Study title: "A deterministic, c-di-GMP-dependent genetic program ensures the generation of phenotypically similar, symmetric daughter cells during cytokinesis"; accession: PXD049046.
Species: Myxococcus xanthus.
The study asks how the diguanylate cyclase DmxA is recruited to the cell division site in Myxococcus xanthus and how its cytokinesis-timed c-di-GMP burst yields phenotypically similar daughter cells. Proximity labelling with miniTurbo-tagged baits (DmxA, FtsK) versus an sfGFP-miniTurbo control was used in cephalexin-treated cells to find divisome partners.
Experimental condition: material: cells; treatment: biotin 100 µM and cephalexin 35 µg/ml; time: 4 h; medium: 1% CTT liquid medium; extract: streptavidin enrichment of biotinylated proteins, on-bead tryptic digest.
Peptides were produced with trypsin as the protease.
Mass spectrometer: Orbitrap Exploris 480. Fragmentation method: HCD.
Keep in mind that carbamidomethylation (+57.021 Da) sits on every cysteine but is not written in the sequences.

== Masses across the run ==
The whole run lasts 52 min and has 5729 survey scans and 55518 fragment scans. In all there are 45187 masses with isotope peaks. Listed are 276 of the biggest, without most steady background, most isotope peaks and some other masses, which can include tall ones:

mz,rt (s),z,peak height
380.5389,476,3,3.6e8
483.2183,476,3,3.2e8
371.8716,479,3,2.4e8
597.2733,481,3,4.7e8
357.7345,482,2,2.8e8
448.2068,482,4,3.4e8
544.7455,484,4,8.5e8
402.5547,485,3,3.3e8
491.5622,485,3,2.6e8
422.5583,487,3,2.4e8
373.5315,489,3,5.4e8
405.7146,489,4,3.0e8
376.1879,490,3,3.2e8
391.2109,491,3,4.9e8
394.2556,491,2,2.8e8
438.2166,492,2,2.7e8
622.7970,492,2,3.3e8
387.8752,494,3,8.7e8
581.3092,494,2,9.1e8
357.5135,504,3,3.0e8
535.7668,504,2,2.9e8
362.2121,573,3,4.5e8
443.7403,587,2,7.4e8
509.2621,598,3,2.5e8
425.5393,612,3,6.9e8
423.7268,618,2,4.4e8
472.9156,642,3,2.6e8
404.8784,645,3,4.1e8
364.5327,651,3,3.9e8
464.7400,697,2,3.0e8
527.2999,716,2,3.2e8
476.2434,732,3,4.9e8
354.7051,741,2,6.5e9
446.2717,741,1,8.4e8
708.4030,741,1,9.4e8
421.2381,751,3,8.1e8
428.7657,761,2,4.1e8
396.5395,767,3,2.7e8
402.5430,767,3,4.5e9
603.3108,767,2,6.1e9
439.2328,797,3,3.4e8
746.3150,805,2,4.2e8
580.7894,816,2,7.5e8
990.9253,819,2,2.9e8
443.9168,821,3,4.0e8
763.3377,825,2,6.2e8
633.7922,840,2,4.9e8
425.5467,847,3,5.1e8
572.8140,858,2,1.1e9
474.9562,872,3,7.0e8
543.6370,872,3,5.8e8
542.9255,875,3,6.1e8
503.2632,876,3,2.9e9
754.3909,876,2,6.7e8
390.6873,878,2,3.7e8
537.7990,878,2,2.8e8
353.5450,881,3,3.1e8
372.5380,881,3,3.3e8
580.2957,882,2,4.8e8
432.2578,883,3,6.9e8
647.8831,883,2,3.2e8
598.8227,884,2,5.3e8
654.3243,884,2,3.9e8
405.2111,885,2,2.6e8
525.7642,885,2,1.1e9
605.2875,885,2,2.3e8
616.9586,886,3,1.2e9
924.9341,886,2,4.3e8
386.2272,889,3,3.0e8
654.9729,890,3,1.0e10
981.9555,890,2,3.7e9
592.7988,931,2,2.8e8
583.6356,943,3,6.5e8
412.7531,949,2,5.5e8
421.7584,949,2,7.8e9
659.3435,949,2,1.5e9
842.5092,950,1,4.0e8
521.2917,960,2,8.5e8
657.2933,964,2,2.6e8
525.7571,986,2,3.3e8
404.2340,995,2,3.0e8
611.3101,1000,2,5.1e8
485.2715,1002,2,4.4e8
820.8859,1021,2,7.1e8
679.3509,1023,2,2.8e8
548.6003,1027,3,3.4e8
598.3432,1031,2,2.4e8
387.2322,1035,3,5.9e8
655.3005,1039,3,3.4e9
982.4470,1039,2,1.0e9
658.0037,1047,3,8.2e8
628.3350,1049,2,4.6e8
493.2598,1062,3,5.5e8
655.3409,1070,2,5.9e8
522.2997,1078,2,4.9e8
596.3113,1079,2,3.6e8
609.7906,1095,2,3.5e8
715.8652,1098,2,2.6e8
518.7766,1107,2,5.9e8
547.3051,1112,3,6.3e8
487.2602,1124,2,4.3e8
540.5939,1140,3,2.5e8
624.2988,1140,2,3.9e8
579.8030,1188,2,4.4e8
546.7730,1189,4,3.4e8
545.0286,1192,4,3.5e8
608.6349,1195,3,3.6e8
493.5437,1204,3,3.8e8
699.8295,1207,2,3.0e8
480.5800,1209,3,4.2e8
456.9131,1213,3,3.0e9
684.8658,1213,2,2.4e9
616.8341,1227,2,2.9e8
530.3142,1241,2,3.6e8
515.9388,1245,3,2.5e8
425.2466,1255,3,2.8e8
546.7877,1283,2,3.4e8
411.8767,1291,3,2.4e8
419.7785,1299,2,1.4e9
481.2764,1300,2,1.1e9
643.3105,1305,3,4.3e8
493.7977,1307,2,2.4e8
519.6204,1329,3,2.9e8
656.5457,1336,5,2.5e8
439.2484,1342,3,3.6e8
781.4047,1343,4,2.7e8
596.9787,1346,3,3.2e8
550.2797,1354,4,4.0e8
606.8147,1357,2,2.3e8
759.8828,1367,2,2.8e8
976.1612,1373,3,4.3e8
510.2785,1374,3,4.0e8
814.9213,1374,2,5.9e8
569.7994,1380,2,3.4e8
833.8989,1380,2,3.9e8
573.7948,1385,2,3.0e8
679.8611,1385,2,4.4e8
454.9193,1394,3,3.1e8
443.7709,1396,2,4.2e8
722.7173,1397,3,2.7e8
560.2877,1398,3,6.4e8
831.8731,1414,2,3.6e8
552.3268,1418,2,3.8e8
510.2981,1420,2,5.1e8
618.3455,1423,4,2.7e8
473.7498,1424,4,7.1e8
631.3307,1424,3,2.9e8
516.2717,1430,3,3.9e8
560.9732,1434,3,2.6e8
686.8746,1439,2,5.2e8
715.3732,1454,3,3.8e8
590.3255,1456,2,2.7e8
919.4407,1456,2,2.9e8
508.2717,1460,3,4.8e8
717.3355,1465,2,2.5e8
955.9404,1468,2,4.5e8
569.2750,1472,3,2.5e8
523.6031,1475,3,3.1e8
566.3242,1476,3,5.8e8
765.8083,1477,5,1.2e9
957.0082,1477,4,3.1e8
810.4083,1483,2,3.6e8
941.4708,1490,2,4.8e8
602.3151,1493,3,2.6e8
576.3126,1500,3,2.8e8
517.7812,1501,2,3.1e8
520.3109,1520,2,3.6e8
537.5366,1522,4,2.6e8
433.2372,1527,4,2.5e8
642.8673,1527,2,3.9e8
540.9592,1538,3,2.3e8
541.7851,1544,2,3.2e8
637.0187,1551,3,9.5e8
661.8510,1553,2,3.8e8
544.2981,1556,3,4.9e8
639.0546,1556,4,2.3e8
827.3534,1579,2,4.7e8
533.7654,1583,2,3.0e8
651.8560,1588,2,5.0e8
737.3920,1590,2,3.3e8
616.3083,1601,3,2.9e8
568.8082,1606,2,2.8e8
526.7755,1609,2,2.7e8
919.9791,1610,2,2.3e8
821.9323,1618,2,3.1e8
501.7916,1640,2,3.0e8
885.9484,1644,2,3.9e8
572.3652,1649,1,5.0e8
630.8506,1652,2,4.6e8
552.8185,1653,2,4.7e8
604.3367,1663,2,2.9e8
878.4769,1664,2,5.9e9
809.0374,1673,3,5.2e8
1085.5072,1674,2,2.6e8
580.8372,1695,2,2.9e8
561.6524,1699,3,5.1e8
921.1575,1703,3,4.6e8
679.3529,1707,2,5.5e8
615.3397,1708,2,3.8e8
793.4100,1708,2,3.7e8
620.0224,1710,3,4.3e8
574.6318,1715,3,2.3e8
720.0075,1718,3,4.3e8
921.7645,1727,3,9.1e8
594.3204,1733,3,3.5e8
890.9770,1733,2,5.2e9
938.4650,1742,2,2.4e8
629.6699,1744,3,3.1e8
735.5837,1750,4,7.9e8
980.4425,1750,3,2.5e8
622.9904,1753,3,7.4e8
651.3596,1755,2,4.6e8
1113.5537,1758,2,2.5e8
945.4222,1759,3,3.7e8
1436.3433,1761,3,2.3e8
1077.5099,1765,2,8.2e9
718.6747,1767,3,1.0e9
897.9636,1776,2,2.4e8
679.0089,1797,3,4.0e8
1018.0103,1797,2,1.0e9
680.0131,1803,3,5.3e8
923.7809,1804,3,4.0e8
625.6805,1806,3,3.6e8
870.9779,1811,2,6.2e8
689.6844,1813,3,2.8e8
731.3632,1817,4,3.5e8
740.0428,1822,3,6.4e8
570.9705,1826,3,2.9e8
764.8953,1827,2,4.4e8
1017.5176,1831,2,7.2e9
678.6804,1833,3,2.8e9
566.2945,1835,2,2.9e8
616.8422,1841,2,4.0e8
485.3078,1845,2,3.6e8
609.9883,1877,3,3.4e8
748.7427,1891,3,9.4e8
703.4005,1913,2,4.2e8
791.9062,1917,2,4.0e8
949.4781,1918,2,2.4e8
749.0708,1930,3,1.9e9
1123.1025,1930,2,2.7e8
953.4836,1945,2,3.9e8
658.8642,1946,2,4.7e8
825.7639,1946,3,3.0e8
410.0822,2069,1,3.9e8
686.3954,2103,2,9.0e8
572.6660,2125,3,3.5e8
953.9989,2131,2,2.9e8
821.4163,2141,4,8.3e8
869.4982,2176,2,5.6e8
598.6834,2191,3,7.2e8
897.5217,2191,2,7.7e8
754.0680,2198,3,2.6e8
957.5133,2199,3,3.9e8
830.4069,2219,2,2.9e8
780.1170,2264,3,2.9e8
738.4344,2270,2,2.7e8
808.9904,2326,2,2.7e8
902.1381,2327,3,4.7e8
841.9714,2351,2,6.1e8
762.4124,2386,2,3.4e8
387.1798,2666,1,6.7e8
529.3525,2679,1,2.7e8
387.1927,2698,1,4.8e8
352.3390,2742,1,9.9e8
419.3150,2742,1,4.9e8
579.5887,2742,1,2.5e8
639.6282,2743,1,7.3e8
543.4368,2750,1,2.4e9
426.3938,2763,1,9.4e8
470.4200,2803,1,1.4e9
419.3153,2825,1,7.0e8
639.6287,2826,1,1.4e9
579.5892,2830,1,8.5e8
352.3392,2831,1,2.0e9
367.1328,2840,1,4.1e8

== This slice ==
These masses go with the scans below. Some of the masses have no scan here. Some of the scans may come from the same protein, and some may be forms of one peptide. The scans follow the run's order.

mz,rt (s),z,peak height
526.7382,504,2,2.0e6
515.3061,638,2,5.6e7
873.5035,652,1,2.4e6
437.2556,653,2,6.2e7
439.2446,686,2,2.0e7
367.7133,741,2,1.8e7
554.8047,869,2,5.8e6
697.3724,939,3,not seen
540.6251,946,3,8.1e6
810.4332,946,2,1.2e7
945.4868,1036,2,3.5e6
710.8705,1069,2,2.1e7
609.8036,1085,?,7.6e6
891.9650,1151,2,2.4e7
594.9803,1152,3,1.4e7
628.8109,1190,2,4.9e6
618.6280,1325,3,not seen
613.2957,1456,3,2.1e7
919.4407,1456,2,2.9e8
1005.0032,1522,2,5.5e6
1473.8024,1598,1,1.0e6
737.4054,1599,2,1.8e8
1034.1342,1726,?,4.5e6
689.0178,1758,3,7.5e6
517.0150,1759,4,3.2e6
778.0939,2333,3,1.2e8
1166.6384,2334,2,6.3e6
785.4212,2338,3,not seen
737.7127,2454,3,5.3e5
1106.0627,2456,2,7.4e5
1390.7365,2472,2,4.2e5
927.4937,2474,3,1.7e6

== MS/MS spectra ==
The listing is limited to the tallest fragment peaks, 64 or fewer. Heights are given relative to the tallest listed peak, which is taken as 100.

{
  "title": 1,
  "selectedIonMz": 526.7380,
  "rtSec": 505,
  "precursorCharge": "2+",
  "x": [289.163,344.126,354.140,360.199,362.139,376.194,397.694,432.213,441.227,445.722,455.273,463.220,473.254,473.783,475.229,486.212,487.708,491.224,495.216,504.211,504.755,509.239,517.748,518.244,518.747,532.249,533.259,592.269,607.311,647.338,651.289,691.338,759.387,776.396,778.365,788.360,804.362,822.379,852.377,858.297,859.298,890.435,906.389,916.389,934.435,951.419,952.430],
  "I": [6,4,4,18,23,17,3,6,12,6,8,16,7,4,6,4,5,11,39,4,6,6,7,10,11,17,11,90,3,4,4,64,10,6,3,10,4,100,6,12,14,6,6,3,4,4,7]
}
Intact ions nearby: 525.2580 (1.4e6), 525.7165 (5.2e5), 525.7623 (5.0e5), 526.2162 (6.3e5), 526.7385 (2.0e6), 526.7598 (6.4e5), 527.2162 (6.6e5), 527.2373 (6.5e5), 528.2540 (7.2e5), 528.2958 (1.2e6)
Rank 1: TEMVTDNSR - 0.99
Labelled peaks: 344.126 (b3-H2O) | 362.139 (b3) | 376.194 (y3) | 491.224 (y4) | 592.269 (y5) | 691.338 (y6) | 804.362 (y7-H2O) | 822.379 (y7) | 951.419 (y8)
Likely co-fragmented peptide: EDDYHTDPAGDAGGR [z=3] - 289.163 (y3) | 360.199 (y4) | 475.229 (y5) | 532.249 (y6)

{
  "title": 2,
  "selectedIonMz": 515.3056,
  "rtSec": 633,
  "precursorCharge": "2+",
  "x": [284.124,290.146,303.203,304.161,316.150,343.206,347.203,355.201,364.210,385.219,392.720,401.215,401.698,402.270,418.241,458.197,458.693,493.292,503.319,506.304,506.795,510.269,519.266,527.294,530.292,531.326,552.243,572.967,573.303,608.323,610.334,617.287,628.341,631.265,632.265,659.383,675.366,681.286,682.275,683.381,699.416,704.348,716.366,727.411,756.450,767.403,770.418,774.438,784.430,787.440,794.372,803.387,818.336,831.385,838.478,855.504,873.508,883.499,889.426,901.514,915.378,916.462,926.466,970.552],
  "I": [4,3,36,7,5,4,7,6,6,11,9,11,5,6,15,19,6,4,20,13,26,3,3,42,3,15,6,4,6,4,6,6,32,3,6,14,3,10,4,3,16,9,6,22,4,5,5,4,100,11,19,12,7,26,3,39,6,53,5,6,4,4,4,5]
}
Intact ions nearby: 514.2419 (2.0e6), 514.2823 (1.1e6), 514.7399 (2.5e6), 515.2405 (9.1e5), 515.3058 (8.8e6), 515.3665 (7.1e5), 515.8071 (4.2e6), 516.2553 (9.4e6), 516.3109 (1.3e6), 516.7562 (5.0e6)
Rank 1: RVVGDTVGVK - 0.99
Labelled peaks: 303.203 (y3) | 316.150 (int DTV) | 355.201 (b7-H2O^2+) | 364.210 (b7^2+) | 392.720 (b8^2+) | 402.270 (y4) | 503.319 (y5) | 506.304 (prec-H2O^2+) | 506.795 (prec-NH3^2+) | 510.269 (b5-NH3) | 527.294 (b5) | 610.334 (b6-H2O) | 628.341 (b6) | 675.366 (y7) | 699.416 (a7) | 727.411 (b7) | 767.403 (b8-NH3) | 774.438 (y8) | 784.430 (b8) | 855.504 (a9) | 873.508 (y9) | 883.499 (b9)
Likely co-fragmented peptide: NEQQLATAR [z=2] - 347.203 (y3) | 418.241 (y4) | 531.326 (y5) | 659.383 (y6) | 787.440 (y7)

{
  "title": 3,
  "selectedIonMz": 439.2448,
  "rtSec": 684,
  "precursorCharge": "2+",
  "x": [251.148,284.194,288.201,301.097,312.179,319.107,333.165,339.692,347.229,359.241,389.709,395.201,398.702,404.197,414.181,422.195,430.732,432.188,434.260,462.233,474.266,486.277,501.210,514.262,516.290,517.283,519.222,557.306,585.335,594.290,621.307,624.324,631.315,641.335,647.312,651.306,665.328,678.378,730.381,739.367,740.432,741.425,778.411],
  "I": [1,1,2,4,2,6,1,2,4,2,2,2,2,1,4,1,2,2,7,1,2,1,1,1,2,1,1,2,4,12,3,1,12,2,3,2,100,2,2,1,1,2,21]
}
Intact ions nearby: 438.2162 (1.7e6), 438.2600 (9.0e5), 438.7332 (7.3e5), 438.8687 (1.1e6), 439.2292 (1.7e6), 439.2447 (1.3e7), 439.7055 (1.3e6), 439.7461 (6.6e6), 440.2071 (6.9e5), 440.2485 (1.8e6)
Rank 1: VIACSLSK - 0.99
Labelled peaks: 284.194 (b3) | 301.097 (int ACS-H2O) | 319.107 (int ACS) | 333.165 (y6^2+) | 347.229 (y3) | 389.709 (y7^2+) | 430.732 (prec-NH3^2+) | 432.188 (int IACS) | 434.260 (y4) | 594.290 (y5) | 647.312 (y6-H2O) | 665.328 (y6) | 778.411 (y7)

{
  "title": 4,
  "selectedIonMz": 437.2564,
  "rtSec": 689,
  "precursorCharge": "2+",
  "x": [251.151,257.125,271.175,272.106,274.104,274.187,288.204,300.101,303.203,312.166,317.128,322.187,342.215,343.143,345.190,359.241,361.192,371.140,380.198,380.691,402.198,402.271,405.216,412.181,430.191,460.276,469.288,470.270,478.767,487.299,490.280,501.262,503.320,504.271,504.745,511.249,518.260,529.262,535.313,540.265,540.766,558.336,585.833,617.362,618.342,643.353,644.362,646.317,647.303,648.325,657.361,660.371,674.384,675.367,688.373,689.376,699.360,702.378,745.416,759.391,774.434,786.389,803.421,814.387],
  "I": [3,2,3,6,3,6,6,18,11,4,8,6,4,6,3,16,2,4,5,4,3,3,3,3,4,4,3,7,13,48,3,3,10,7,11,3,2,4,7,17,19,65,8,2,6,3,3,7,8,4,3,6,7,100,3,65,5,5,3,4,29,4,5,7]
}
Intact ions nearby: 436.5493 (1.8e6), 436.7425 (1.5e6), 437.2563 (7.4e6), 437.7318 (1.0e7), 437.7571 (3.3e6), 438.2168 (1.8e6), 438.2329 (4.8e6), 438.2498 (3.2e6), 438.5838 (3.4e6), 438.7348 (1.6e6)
Relative to scan 2, this peptide measures about 156.10 Da lighter. Recurring here: that scan's y3, y4, y5, y7 and y8.
Rank 1: VVGDTVGVK - 0.99
Labelled peaks: 274.104 (int GDT) | 303.203 (y3) | 402.271 (y4) | 503.320 (y5) | 618.342 (y6) | 657.361 (y7-H2O) | 675.367 (y7) | 774.434 (y8)
Likely co-fragmented peptide: ANMAQAIR [z=2] - 288.204 (y2) | 317.128 (b3) | 359.241 (y3) | 487.299 (y4) | 558.336 (y5) | 689.376 (y6) | 803.421 (y7)

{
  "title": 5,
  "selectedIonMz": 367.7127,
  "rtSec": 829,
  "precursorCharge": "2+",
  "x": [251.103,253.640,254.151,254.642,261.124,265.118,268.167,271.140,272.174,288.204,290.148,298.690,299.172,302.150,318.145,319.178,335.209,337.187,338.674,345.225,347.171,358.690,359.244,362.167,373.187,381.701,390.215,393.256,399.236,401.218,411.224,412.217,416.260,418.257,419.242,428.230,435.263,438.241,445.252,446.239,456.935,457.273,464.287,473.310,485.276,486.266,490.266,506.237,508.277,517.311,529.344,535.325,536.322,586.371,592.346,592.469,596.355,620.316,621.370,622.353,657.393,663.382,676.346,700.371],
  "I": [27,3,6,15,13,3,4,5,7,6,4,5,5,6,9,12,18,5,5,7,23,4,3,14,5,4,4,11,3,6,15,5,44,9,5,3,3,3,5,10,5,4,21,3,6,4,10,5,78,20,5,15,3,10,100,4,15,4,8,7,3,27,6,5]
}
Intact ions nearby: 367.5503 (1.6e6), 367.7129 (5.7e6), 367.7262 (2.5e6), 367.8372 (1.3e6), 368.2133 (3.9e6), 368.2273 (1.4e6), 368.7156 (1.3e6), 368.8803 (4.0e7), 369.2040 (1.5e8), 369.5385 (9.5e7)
Rank 1: AAGAAFVK - 0.99
Labelled peaks: 268.167 (y5^2+) | 271.140 (b4) | 290.148 (int AAF) | 347.171 (int GAAF) | 464.287 (y4) | 535.325 (y5) | 592.346 (y6) | 663.382 (y7)

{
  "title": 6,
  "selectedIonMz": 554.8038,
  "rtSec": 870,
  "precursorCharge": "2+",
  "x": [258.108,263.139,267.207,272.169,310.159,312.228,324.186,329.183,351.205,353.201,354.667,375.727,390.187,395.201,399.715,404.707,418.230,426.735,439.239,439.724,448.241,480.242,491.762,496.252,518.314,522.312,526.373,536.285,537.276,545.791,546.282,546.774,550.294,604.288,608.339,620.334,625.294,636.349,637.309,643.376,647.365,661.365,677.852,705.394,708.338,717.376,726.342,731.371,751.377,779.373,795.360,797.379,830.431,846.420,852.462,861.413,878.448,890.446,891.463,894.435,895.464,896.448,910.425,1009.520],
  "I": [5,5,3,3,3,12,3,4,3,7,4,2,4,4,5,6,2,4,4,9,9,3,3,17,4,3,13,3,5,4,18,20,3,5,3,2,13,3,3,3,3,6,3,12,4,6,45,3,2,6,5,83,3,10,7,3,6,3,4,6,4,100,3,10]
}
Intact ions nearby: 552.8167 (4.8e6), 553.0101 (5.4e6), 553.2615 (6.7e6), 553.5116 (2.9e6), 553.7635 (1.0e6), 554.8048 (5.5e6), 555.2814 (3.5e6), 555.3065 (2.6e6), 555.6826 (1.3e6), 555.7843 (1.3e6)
Rank 1: VLVATETGYR - 0.99
Labelled peaks: 312.228 (b3) | 354.667 (y6-H2O^2+) | 390.187 (y7-H2O^2+) | 395.201 (y3) | 439.724 (y8-H2O^2+) | 496.252 (y4) | 625.294 (y5) | 726.342 (y6) | 779.373 (y7-H2O) | 797.379 (y7) | 896.448 (y8)

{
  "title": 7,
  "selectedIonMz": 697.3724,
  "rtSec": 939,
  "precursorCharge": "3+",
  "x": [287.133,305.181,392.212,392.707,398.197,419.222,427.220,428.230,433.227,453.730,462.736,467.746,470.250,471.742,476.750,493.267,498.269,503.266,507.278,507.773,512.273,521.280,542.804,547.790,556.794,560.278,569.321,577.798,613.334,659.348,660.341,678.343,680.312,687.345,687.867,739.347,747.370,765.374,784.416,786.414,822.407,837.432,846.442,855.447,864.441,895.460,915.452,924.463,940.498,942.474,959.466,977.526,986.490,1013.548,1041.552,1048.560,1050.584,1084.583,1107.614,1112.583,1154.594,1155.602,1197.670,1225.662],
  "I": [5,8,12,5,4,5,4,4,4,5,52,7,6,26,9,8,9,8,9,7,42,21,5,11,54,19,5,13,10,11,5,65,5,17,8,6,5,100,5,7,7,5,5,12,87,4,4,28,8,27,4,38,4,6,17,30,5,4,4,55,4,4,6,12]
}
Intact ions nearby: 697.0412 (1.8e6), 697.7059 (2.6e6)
Rank 1: AGANRVGASASVAIVSGQTSSAK at M+1 - 0.99
Labelled peaks: 287.133 (int GQT) | 305.181 (y3) | 392.212 (y4) | 392.707 (b9^2+) | 419.222 (b10-H2O^2+) | 428.230 (b10^2+) | 462.736 (b11-H2O^2+) | 470.250 (b5) | 471.742 (b11^2+) | 493.267 (y5) | 512.273 (b12-H2O^2+) | 521.280 (b12^2+) | 547.790 (b13-H2O^2+) | 556.794 (b13^2+) | 569.321 (b6) | 613.334 (b14^2+) | 660.341 (y7-H2O) | 678.343 (y7) | 687.867 (y15-H2O^2+) | 747.370 (y8-H2O) | 765.374 (y8) | 784.416 (b9) | 837.432 (b10-H2O) | 846.442 (y9-H2O) | 855.447 (b10) | 864.441 (y9) | 924.463 (b11-H2O) | 942.474 (b11) | 977.526 (y10) | 1013.548 (a12) | 1041.552 (b12) | 1048.560 (y11) | 1084.583 (a13) | 1112.583 (b13) | 1197.670 (a14) | 1225.662 (b14)

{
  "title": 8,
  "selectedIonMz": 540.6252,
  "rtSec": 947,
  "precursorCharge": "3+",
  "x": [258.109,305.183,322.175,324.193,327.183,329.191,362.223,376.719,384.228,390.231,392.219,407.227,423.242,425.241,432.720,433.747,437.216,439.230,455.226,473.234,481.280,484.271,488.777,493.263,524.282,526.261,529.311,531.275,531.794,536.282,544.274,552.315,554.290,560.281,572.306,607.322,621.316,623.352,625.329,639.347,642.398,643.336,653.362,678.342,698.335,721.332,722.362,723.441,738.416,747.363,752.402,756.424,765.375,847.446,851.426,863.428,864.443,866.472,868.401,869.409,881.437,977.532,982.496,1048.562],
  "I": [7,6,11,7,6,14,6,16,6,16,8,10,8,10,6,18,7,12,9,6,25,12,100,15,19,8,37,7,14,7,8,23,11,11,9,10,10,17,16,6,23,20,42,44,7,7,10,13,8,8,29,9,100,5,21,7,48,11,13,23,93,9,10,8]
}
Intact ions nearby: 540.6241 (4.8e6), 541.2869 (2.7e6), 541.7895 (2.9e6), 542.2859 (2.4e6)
Rank 1: VGASASVAIVSGQTSSAK - 0.99
Labelled peaks: 305.183 (y3) | 392.219 (y4) | 432.720 (y9^2+) | 455.226 (b6-H2O) | 473.234 (b6) | 493.263 (y5) | 554.290 (b7-H2O) | 572.306 (b7) | 621.316 (y6) | 625.329 (b8-H2O) | 643.336 (b8) | 653.362 (y14^2+) | 678.342 (y7) | 738.416 (b9-H2O) | 747.363 (y8-H2O) | 756.424 (b9) | 765.375 (y8) | 864.443 (y9) | 977.532 (y10) | 1048.562 (y11)
Likely co-fragmented peptide: LTSHISIPGR [z=2] - 329.191 (y3) | 439.230 (b4) | 529.311 (y5) | 552.315 (b5) | 639.347 (b6) | 642.398 (y6)

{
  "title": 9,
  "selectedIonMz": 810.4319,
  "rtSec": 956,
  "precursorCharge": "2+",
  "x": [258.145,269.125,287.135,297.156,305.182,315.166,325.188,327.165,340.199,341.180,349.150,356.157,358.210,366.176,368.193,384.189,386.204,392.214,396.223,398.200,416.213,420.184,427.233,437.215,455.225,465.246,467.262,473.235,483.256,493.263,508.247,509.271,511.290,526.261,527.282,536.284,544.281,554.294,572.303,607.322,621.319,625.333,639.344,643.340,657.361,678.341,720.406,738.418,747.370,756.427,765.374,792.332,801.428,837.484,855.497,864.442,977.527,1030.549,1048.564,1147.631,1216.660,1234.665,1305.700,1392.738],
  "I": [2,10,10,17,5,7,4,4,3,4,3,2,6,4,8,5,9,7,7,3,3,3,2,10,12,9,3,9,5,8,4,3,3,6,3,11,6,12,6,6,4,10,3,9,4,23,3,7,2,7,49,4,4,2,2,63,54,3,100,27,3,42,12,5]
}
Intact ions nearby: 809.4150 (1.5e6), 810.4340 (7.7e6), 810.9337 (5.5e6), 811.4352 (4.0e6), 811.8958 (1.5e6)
Same neutral mass as scan 8, in a different charge state and at about the same time. Shared peaks include scan 8's y4, y5, y6, y7, y8, y9, y10 and y11.
Rank 1: VGASASVAIVSGQTSSAK - 0.99
Labelled peaks: 258.145 (int ASV) | 269.125 (int GQT-H2O) | 287.135 (int GQT) | 297.156 (b4-H2O) | 305.182 (y3) | 315.166 (b4) | 358.210 (a5) | 368.193 (b5-H2O) | 386.204 (b5) | 392.214 (y4) | 455.225 (b6-H2O) | 473.235 (b6) | 493.263 (y5) | 554.294 (b7-H2O) | 572.303 (b7) | 621.319 (y6) | 625.333 (b8-H2O) | 643.340 (b8) | 678.341 (y7) | 738.418 (b9-H2O) | 747.370 (y8-H2O) | 756.427 (b9) | 765.374 (y8) | 801.428 (prec-H2O^2+) | 837.484 (b10-H2O) | 855.497 (b10) | 864.442 (y9) | 977.527 (y10) | 1030.549 (y11-H2O) | 1048.564 (y11) | 1147.631 (y12) | 1216.660 (y13-H2O) | 1234.665 (y13) | 1305.700 (y14) | 1392.738 (y15)

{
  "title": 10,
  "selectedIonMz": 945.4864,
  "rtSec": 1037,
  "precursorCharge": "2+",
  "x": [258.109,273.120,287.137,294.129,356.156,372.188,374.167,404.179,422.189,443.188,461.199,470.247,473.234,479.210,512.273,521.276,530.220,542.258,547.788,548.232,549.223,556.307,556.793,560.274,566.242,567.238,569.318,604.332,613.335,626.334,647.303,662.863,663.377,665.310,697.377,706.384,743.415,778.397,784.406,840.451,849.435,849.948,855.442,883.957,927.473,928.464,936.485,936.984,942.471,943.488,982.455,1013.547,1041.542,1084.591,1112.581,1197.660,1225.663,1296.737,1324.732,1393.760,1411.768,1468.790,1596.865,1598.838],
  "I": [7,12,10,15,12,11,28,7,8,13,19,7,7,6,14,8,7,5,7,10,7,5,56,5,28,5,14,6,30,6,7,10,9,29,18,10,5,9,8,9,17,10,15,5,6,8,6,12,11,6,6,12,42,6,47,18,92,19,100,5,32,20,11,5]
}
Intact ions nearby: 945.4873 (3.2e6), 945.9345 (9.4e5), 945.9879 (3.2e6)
Rank 1: AGANRVGASASVAIVSGQTSS - 0.99
Labelled peaks: 273.120 (int SGQ) | 287.137 (int GQT) | 294.129 (y3) | 372.188 (int VSGQ) | 374.167 (int SGQT) | 404.179 (y4-H2O) | 422.189 (y4) | 461.199 (y5-H2O) | 470.247 (b5) | 479.210 (y5) | 512.273 (b12-H2O^2+) | 521.276 (b12^2+) | 547.788 (b13-H2O^2+) | 548.232 (y6-H2O) | 556.793 (b13^2+) | 566.242 (y6) | 569.318 (b6) | 604.332 (b14-H2O^2+) | 613.335 (b14^2+) | 626.334 (b7) | 647.303 (y7-H2O) | 662.863 (b15^2+) | 665.310 (y7) | 697.377 (b8) | 706.384 (b16^2+) | 778.397 (y8) | 784.406 (b9) | 840.451 (b19-H2O^2+) | 849.435 (y9) | 855.442 (b10) | 883.957 (b20-H2O^2+) | 936.485 (prec-H2O^2+) | 936.984 (prec-NH3^2+) | 942.471 (b11) | 1013.547 (a12) | 1041.542 (b12) | 1084.591 (a13) | 1112.581 (b13) | 1225.663 (b14) | 1296.737 (a15) | 1324.732 (b15) | 1393.760 (b16-H2O) | 1411.768 (b16) | 1468.790 (b17)

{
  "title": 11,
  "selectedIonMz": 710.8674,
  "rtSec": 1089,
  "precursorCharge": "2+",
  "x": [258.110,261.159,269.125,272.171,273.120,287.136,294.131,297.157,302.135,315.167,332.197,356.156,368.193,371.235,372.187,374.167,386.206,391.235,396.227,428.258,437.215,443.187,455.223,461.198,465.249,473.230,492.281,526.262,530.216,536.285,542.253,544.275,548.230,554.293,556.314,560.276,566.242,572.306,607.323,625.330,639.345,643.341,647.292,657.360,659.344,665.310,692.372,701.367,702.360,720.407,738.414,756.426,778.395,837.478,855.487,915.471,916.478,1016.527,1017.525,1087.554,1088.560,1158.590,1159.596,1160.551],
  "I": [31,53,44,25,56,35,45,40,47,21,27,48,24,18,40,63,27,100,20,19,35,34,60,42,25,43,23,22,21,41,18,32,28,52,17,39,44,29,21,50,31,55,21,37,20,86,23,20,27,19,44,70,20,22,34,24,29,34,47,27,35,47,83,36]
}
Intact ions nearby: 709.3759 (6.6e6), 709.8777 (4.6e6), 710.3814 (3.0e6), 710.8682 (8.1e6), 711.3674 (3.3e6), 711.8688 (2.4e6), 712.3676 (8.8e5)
Relative to scan 9, this peptide measures about 199.13 Da lighter. The peaks in common include scan 9's b4, b5, b7, b8, b9 and b10. Shifted by that mass: scan 9's y5 to 294.131 (y3 here), y8 to 566.242 (y6 here), y9 to 665.310 (y7 here), y10 to 778.395 (y8 here).
Rank 1: VGASASVAIVSGQTSS - 0.99
Labelled peaks: 269.125 (int GQT-H2O) | 273.120 (int SGQ) | 287.136 (int GQT) | 294.131 (y3) | 297.157 (b4-H2O) | 315.167 (b4) | 368.193 (b5-H2O) | 372.187 (int VSGQ) | 374.167 (int SGQT) | 386.206 (b5) | 455.223 (b6-H2O) | 461.198 (y5-H2O) | 548.230 (y6-H2O) | 554.293 (b7-H2O) | 566.242 (y6) | 572.306 (b7) | 625.330 (b8-H2O) | 643.341 (b8) | 665.310 (y7) | 702.360 (prec-NH3^2+) | 738.414 (b9-H2O) | 756.426 (b9) | 778.395 (y8) | 837.478 (b10-H2O) | 855.487 (b10) | 1017.525 (y11-H2O) | 1088.560 (y12-H2O)

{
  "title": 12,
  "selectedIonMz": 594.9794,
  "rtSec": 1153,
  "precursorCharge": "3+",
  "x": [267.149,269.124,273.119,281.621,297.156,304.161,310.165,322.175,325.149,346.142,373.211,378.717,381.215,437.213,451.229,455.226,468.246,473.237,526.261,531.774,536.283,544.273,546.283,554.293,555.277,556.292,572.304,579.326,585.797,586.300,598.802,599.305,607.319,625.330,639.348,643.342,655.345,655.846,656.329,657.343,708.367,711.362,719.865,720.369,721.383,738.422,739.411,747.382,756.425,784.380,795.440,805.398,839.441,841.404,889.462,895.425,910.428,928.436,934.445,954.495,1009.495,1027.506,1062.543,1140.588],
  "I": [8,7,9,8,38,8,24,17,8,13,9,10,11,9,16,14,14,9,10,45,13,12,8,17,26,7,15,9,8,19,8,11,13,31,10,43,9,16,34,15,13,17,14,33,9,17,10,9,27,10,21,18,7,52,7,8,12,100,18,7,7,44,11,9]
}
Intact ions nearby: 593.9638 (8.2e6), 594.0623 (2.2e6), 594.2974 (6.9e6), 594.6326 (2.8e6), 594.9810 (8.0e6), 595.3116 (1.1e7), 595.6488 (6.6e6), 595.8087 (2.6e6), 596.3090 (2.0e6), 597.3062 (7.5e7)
Against scan 8, this peptide measures about 163.06 Da heavier. Shared peaks include that scan's b6, b7, b8 and b9. Shifted by that mass: that scan's y3 to 468.246 (y4 here), y4 to 555.277 (y5 here), y5 to 656.329 (y6 here), y6 to 784.380 (y7 here), y7 to 841.404 (y8 here).
Rank 1: VGASASVAIVSGQTSSAKY - 0.99
Labelled peaks: 273.119 (int SGQ) | 297.156 (b4-H2O) | 381.215 (y3) | 455.226 (b6-H2O) | 468.246 (y4) | 473.237 (b6) | 554.293 (b7-H2O) | 555.277 (y5) | 572.304 (b7) | 625.330 (b8-H2O) | 643.342 (b8) | 655.846 (y13^2+) | 656.329 (y6) | 756.425 (b9) | 784.380 (y7) | 841.404 (y8) | 910.428 (y9-H2O) | 928.436 (y9) | 1009.495 (y10-H2O) | 1027.506 (y10) | 1140.588 (y11)

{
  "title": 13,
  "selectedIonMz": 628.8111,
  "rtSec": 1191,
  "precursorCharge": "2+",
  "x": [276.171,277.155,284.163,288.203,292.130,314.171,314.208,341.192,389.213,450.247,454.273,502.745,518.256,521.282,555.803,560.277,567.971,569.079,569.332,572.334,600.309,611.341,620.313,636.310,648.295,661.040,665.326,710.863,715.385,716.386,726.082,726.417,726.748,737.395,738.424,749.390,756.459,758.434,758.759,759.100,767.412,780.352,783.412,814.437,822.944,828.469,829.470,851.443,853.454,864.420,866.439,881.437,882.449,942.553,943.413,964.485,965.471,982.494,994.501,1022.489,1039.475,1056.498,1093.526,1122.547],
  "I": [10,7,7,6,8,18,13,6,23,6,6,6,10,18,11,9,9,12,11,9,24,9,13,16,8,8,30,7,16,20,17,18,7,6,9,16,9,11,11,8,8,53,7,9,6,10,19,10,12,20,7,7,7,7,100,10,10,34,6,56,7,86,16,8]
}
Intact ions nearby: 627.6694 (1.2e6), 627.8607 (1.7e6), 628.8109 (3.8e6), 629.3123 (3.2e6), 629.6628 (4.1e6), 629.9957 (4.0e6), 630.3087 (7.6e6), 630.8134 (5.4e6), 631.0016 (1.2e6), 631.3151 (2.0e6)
Rank 1: TVIYDFEGNAK - 0.99
Labelled peaks: 314.208 (b3) | 389.213 (y4) | 518.256 (y5) | 648.295 (y6-NH3) | 665.326 (y6) | 780.352 (y7) | 943.413 (y8) | 1039.475 (b9) | 1056.498 (y9)

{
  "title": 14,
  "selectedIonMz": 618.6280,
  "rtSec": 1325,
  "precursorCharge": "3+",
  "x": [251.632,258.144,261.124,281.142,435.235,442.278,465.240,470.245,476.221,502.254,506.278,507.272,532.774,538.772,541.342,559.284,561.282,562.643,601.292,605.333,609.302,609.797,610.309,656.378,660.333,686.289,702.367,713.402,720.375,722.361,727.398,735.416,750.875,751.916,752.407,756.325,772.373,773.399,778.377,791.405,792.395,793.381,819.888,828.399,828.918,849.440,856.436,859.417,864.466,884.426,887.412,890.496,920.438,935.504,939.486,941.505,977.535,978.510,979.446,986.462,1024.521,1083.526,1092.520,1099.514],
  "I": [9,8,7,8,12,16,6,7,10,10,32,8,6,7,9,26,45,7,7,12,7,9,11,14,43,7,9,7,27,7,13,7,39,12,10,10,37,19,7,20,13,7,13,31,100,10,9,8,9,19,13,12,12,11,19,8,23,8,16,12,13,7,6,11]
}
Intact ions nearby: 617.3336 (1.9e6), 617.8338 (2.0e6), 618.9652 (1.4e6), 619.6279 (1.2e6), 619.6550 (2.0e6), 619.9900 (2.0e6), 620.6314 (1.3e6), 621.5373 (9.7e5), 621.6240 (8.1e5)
Rank 1: TSTGFGPGGATEADVALM(+15.99)R - 0.90
Labelled peaks: 435.235 (y3) | 476.221 (b5-H2O) | 502.254 (y9-H2O^2+) | 506.278 (y4) | 541.342 (y5-CH4SO) | 605.333 (y5) | 702.367 (y6-H2O) | 720.375 (y6) | 773.399 (y7-H2O) | 791.405 (y7) | 920.438 (y8) | 1092.520 (y10)

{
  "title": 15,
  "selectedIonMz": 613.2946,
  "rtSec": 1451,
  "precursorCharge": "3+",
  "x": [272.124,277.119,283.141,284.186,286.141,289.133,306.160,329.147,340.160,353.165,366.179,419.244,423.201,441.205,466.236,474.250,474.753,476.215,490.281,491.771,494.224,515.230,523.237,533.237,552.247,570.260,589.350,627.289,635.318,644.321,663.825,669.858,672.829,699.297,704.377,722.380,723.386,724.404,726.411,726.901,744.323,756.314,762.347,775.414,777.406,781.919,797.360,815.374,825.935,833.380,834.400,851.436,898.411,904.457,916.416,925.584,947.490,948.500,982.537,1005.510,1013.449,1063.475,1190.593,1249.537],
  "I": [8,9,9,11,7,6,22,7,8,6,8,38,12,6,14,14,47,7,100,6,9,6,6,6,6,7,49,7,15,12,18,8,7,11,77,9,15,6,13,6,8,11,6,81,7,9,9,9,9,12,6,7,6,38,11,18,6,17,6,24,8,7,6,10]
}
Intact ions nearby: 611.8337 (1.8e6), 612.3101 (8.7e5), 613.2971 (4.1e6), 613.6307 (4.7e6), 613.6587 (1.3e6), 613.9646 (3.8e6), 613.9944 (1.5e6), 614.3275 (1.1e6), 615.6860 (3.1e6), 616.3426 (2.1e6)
Compared with scan 14, this peptide measures about 16.00 Da lighter. Moved by the same mass: that scan's y3 to 419.244, y4 to 490.281, y6 to 704.377, y7 to 775.414, y8 to 904.457.
Rank 1: TSTGFGPGGATEADVALMR - 0.99
Labelled peaks: 272.124 (b3-H2O) | 283.141 (int PGGA) | 286.141 (int ADV) | 289.133 (y2-NH3) | 306.160 (y2) | 329.147 (b4-H2O) | 419.244 (y3) | 476.215 (b5-H2O) | 490.281 (y4) | 494.224 (b5) | 533.237 (b6-H2O) | 589.350 (y5) | 635.318 (y13-H2O^2+) | 644.321 (y13^2+) | 663.825 (y14-H2O^2+) | 672.829 (y14^2+) | 704.377 (y6) | 762.347 (b9) | 775.414 (y7) | 815.374 (b10-H2O) | 833.380 (b10) | 904.457 (y8) | 916.416 (b11-H2O) | 1005.510 (y9) | 1063.475 (b12) | 1190.593 (y12) | 1249.537 (b14)

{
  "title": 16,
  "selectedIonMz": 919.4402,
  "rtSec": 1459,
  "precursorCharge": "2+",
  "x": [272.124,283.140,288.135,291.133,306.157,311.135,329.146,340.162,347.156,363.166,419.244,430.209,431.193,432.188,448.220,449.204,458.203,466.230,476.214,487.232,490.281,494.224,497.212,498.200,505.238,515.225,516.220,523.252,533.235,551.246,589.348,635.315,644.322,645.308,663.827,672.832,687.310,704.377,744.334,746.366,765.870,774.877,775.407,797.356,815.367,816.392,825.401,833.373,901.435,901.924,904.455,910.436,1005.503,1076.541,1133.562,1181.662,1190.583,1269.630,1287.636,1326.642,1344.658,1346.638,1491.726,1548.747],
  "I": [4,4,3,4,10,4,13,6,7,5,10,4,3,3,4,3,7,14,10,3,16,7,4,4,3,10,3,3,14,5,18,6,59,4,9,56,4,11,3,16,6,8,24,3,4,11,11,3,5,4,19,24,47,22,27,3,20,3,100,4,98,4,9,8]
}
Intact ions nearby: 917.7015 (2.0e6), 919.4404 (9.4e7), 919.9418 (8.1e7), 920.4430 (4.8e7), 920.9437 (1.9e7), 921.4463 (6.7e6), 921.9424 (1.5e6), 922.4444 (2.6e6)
Same neutral mass as scan 15, in a different charge state and at about the same time. The peaks in common include that scan's y5, y6, y7, y8, y9, y12, y13^2+ and y14^2+.
Rank 1: TSTGFGPGGATEADVALMR - 0.99
Labelled peaks: 272.124 (b3-H2O) | 283.140 (int PGGA) | 306.157 (y2) | 329.146 (b4-H2O) | 347.156 (b4) | 363.166 (int TGFG) | 419.244 (y3) | 466.230 (a5) | 476.214 (b5-H2O) | 490.281 (y4) | 494.224 (b5) | 523.252 (a6) | 533.235 (b6-H2O) | 551.246 (b6) | 589.348 (y5) | 635.315 (y13-H2O^2+) | 644.322 (y13^2+) | 663.827 (y14-H2O^2+) | 672.832 (y14^2+) | 687.310 (b8-H2O) | 704.377 (y6) | 744.334 (b9-H2O) | 746.366 (y15^2+) | 765.870 (y16-H2O^2+) | 774.877 (y16^2+) | 775.407 (y7) | 815.367 (b10-H2O) | 816.392 (y17-H2O^2+) | 825.401 (y17^2+) | 833.373 (b10) | 904.455 (y8) | 910.436 (prec-H2O^2+) | 1005.503 (y9) | 1076.541 (y10) | 1133.562 (y11) | 1190.583 (y12) | 1269.630 (y13-H2O) | 1287.636 (y13) | 1326.642 (y14-H2O) | 1344.658 (y14) | 1491.726 (y15) | 1548.747 (y16)

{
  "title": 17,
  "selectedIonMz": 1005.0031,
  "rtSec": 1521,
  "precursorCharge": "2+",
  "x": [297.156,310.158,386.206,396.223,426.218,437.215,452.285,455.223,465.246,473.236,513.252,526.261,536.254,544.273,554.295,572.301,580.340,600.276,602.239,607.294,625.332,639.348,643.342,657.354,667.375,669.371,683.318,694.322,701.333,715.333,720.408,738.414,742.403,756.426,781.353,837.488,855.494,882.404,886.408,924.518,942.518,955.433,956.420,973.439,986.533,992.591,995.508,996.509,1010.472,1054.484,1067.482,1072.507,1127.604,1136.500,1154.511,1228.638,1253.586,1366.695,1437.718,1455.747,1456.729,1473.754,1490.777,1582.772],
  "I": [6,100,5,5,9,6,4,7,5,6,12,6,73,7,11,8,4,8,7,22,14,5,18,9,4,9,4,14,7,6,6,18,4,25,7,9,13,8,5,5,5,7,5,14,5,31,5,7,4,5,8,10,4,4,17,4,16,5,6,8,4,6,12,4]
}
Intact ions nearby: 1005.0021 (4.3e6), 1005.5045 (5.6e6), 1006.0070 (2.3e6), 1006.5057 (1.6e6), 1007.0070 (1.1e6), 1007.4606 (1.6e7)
Compared with scan 12, the neutral mass is about 226.08 Da heavier. The peaks in common include that scan's b6, b7, b8 and b9. Shifted by that mass: that scan's y3 to 607.294, y4 to 694.322, y5 to 781.353, y6 to 882.404, y7 to 1010.472.
Rank 1: VGASASVAIVSGQTSSAK(+226.08)Y - 0.90
Labelled peaks: 297.156 (b4-H2O) | 386.206 (b5) | 426.218 (int AK(+226.08)) | 455.223 (b6-H2O) | 473.236 (b6) | 513.252 (int SAK(+226.08)) | 536.254 (y2) | 554.295 (b7-H2O) | 572.301 (b7) | 607.294 (y3) | 625.332 (b8-H2O) | 643.342 (b8) | 694.322 (y4) | 738.414 (b9-H2O) | 756.426 (b9) | 781.353 (y5) | 837.488 (b10-H2O) | 855.494 (b10) | 882.404 (y6) | 924.518 (b11-H2O) | 942.518 (b11) | 1010.472 (y7) | 1067.482 (y8) | 1127.604 (b13) | 1136.500 (y9-H2O) | 1154.511 (y9) | 1228.638 (b14) | 1253.586 (y10) | 1437.718 (y12) | 1455.747 (b17-H2O) | 1456.729 (b17-NH3) | 1473.754 (b17)

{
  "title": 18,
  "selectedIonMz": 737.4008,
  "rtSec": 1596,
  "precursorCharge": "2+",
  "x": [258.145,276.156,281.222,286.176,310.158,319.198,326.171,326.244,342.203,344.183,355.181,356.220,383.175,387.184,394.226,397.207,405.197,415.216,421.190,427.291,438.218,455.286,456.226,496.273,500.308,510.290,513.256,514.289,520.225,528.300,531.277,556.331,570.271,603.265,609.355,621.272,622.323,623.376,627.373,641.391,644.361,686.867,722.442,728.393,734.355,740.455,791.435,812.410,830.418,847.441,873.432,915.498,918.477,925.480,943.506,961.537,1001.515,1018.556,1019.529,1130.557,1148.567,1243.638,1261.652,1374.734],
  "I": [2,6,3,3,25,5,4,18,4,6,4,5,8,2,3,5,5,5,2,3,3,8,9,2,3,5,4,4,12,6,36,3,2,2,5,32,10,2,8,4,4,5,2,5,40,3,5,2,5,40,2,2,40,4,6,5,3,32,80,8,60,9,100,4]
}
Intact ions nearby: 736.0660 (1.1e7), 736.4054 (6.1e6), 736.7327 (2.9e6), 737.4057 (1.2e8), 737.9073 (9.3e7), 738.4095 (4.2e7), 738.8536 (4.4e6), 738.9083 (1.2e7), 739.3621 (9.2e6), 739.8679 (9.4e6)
Rank 1: VILETALLTDEEK - 0.90
Labelled peaks: 258.145 (y2-H2O) | 276.156 (y2) | 286.176 (int TAL) | 326.171 (int LET-H2O) | 326.244 (b3) | 344.183 (int LET) | 356.220 (int ILE) | 387.184 (y3-H2O) | 405.197 (y3) | 415.216 (y7-H2O^2+) | 427.291 (a4) | 455.286 (b4) | 520.225 (y4) | 556.331 (b5) | 603.265 (y5-H2O) | 609.355 (b6-H2O) | 621.272 (y5) | 622.323 (y11-H2O^2+) | 627.373 (b6) | 722.442 (b7-H2O) | 734.355 (y6) | 740.455 (b7) | 830.418 (y7-NH3) | 847.441 (y7) | 918.477 (y8) | 1001.515 (y9-H2O) | 1019.529 (y9) | 1130.557 (y10-H2O) | 1148.567 (y10) | 1243.638 (y11-H2O) | 1261.652 (y11) | 1374.734 (y12)

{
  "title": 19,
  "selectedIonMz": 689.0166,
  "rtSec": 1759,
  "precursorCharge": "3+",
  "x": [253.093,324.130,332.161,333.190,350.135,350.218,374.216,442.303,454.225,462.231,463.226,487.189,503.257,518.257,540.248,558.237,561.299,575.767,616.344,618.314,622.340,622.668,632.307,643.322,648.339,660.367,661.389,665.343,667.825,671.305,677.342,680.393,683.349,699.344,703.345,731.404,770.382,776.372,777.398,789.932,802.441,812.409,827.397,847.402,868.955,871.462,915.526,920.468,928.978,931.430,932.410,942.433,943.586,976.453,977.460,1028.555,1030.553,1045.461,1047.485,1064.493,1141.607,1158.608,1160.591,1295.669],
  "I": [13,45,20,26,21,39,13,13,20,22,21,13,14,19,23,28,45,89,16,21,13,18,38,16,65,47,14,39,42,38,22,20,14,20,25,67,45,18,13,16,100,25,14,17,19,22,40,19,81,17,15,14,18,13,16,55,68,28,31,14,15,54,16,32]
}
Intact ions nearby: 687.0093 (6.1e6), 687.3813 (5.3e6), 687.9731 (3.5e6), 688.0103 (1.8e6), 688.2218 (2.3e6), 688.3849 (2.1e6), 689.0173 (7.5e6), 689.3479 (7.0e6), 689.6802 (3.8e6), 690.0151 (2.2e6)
Rank 1: AHDYALVHQDIAAVVEASR - 0.99
Labelled peaks: 253.093 (int HD) | 324.130 (b3) | 333.190 (y3) | 350.135 (int DYA) | 350.218 (int LVH) | 454.225 (b8^2+) | 462.231 (y4) | 487.189 (b4) | 518.257 (b9^2+) | 561.299 (y5) | 575.767 (b10^2+) | 632.307 (b11^2+) | 648.339 (y12^2+) | 660.367 (y6) | 665.343 (y18^3+) | 667.825 (b12^2+) | 683.349 (prec-NH3^3+) | 703.345 (b13^2+) | 731.404 (y7) | 770.382 (b7) | 789.932 (y15^2+) | 802.441 (y8) | 871.462 (y16^2+) | 915.526 (y9) | 920.468 (y17-NH3^2+) | 928.978 (y17^2+) | 1030.553 (y10) | 1158.608 (y11) | 1295.669 (y12)

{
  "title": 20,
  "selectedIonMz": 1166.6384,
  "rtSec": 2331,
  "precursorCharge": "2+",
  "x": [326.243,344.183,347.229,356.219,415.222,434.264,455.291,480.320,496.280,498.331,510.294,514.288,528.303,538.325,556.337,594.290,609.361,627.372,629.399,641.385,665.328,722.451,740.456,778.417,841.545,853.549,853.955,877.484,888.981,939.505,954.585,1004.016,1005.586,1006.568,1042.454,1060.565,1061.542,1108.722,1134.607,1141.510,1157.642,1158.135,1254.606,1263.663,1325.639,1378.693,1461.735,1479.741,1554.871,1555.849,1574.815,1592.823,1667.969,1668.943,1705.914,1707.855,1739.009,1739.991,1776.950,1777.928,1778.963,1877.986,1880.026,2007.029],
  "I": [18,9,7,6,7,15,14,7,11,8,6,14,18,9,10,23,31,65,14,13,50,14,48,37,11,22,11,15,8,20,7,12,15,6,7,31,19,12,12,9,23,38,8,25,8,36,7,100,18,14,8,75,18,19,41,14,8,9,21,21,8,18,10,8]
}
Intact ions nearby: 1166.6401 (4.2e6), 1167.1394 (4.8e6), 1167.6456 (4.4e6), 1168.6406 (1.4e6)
Against scan 18, the neutral mass is about 858.48 Da heavier. The peaks in common include that scan's b3, b4, b5, b6 and b7. Moved by the same mass: that scan's y2 to 1134.607 (y10 here), y3 to 1263.663 (y11 here), y4 to 1378.693 (y12 here), y5 to 1479.741 (y13 here), y6 to 1592.823 (y14 here).
Rank 1: VILETALLTDEEKVIACSLSK - 0.99
Labelled peaks: 326.243 (b3) | 344.183 (int LET) | 347.229 (y3) | 356.219 (int ILE) | 415.222 (int LETA) | 434.264 (y4) | 455.291 (b4) | 538.325 (b5-H2O) | 556.337 (b5) | 594.290 (y5) | 609.361 (b6-H2O) | 627.372 (b6) | 665.328 (y6) | 722.451 (b7-H2O) | 740.456 (b7) | 778.417 (y7) | 853.549 (b8) | 877.484 (y8) | 888.981 (y16^2+) | 939.505 (y17^2+) | 954.585 (b9) | 1004.016 (y18^2+) | 1005.586 (y9) | 1060.565 (y19^2+) | 1134.607 (y10) | 1157.642 (prec-H2O^2+) | 1158.135 (prec-NH3^2+) | 1263.663 (y11) | 1378.693 (y12) | 1461.735 (y13-H2O) | 1479.741 (y13) | 1554.871 (b14) | 1574.815 (y14-H2O) | 1592.823 (y14) | 1667.969 (b15) | 1705.914 (y15) | 1739.009 (b16) | 1776.950 (y16) | 1877.986 (y17) | 2007.029 (y18)

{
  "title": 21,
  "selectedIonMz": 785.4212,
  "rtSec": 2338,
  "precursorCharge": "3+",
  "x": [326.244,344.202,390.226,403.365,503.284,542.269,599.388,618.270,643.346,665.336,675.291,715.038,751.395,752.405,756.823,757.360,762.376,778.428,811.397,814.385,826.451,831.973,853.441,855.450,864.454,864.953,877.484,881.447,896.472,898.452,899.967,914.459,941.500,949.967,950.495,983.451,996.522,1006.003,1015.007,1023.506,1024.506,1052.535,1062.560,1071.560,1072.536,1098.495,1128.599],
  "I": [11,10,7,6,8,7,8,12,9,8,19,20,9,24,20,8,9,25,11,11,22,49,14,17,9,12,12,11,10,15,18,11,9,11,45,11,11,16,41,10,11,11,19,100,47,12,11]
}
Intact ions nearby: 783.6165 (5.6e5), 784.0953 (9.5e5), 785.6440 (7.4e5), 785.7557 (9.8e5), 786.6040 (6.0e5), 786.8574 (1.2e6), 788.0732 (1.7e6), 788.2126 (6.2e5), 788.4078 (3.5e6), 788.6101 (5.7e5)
Rank 1: VILETALLTDEEKVIACSLSK plus a sodium ion in place of a proton (+21.982 Da), site not determined - 0.40
Labelled peaks: 326.244 (b3) | 503.284 (y9^2+) | 665.336 (y6) | 752.405 (y20^3+) | 778.428 (y7) | 855.450 (y15-H2O^2+) | 864.454 (y15^2+) | 864.953 (y15^2+ isotope) | 877.484 (y8) | 899.967 (y16^2+) | 941.500 (y17-H2O^2+) | 950.495 (y17^2+) | 1006.003 (y18-H2O^2+) | 1015.007 (y18^2+) | 1052.535 (b19-NH3^2+) | 1062.560 (y19-H2O^2+) | 1071.560 (y19^2+)

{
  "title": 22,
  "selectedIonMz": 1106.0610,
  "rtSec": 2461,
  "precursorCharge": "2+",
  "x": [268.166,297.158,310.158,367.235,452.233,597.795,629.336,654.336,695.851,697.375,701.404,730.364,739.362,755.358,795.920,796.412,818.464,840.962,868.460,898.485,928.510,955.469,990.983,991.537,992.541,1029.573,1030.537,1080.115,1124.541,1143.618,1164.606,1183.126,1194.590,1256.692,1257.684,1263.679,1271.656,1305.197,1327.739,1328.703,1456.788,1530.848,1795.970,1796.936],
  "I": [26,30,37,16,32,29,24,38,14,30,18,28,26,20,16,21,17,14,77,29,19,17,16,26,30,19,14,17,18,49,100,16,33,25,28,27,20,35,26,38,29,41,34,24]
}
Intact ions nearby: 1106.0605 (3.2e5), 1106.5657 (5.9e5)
Rank 1: NVSDPLEEALNTLNGVEQLR - 0.90
Labelled peaks: 701.404 (y6) | 755.358 (b7) | 840.962 (y15-H2O^2+) | 898.485 (y16^2+) | 928.510 (y8) | 990.983 (y18-NH3^2+) | 1029.573 (y9) | 1143.618 (y10) | 1256.692 (y11) | 1257.684 (y11 isotope) | 1327.739 (y12) | 1456.788 (y13) | 1795.970 (y16)

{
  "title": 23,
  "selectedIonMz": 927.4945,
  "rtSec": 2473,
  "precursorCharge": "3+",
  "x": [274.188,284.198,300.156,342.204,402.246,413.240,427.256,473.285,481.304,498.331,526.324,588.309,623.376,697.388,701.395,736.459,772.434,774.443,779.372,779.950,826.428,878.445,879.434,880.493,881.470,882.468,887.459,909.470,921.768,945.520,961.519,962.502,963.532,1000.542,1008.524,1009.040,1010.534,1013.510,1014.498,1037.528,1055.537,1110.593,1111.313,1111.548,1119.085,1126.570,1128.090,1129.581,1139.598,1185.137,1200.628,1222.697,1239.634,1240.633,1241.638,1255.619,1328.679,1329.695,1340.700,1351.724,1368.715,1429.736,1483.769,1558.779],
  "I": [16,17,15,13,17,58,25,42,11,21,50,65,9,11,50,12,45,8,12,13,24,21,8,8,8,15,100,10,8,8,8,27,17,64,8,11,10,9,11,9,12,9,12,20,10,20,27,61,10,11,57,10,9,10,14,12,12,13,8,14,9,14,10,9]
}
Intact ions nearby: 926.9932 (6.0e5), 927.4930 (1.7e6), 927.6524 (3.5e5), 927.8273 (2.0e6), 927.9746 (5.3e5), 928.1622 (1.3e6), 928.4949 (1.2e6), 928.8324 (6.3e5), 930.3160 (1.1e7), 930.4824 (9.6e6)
Rank 1: LAVELPIGSTLQETQAELDALDAQVR - 0.99
Labelled peaks: 274.188 (y2) | 284.198 (b3) | 300.156 (int AVE) | 342.204 (int VEL) | 402.246 (y3) | 413.240 (b4) | 473.285 (y4) | 498.331 (a5) | 526.324 (b5) | 588.309 (y5) | 623.376 (b6) | 701.395 (y6) | 736.459 (b7) | 772.434 (y7) | 887.459 (y8) | 1000.542 (y9) | 1014.498 (y19-NH3^2+) | 1119.085 (y21-H2O^2+) | 1128.090 (y21^2+) | 1129.581 (y10) | 1200.628 (y11) | 1222.697 (b12) | 1240.633 (y23-NH3^2+) | 1328.679 (y12) | 1429.736 (y13) | 1558.779 (y14)

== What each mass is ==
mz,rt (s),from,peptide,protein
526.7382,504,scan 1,TEMVTDNSR,"RND transporter, hydrophobe/amphiphile efflux-1 (HAE1) family (Q1D847)"
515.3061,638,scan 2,RVVGDTVGVK,deoC
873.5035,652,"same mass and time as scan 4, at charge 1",VVGDTVGVK,deoC
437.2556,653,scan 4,VVGDTVGVK,deoC
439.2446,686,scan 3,VIACSLSK,deoC
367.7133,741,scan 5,AAGAAFVK,deoC
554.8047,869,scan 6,VLVATETGYR,"RND transporter, hydrophobe/amphiphile efflux-1 (HAE1) family (Q1D847)"
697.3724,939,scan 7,AGANRVGASASVAIVSGQTSSAK at M+1,deoC
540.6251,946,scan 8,VGASASVAIVSGQTSSAK,deoC
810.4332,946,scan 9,VGASASVAIVSGQTSSAK,deoC
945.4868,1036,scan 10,AGANRVGASASVAIVSGQTSS,deoC
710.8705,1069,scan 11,VGASASVAIVSGQTSS,deoC
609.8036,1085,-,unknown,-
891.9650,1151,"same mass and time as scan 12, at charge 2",VGASASVAIVSGQTSSAKY,deoC
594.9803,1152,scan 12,VGASASVAIVSGQTSSAKY,deoC
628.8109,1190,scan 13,TVIYDFEGNAK,"RND transporter, hydrophobe/amphiphile efflux-1 (HAE1) family (Q1D847)"
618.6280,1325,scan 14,TSTGFGPGGATEADVALM(+15.99)R,deoC
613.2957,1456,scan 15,TSTGFGPGGATEADVALMR,deoC
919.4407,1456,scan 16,TSTGFGPGGATEADVALMR,deoC
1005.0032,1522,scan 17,VGASASVAIVSGQTSSAK(+226.08)Y,deoC
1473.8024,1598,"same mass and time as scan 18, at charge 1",VILETALLTDEEK,deoC
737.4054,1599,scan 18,VILETALLTDEEK,deoC
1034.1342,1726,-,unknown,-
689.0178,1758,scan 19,AHDYALVHQDIAAVVEASR,deoC
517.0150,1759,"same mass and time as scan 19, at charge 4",AHDYALVHQDIAAVVEASR,deoC
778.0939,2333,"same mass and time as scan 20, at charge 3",VILETALLTDEEKVIACSLSK,deoC
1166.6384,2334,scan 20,VILETALLTDEEKVIACSLSK,deoC
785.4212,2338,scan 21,"VILETALLTDEEKVIACSLSK and a sodium ion in place of a proton (+21.982 Da), position not fixed by the fragments (only a guess)","deoC, if the peptide is right"
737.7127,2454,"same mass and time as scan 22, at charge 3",NVSDPLEEALNTLNGVEQLR,"RND transporter, hydrophobe/amphiphile efflux-1 (HAE1) family (Q1D847)"
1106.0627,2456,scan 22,NVSDPLEEALNTLNGVEQLR,"RND transporter, hydrophobe/amphiphile efflux-1 (HAE1) family (Q1D847)"
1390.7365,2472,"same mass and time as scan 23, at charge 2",LAVELPIGSTLQETQAELDALDAQVR,"RND transporter, hydrophobe/amphiphile efflux-1 (HAE1) family (Q1D847)"
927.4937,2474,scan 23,LAVELPIGSTLQETQAELDALDAQVR,"RND transporter, hydrophobe/amphiphile efflux-1 (HAE1) family (Q1D847)"

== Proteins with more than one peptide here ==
- Scans 1, 6, 13, 22 and 23: 5 peptides of RND transporter, hydrophobe/amphiphile efflux-1 (HAE1) family (MXAN_2967, Q1D847). These scans cover residues 60-79, 313-321, 502-511, 557-582 and 829-839 of its 1046 residues.
- Scans 2, 3, 4, 5, 7, 8, 9, 10, 11, 12, 14, 15, 16, 17, 18, 19 and 20: 13 peptides of Deoxyribose-phosphate aldolase (deoC, Q1D0G6). These scans cover residues 106-124, 130-187 and 204-227 of its 227 residues. Scan 21 may belong here too.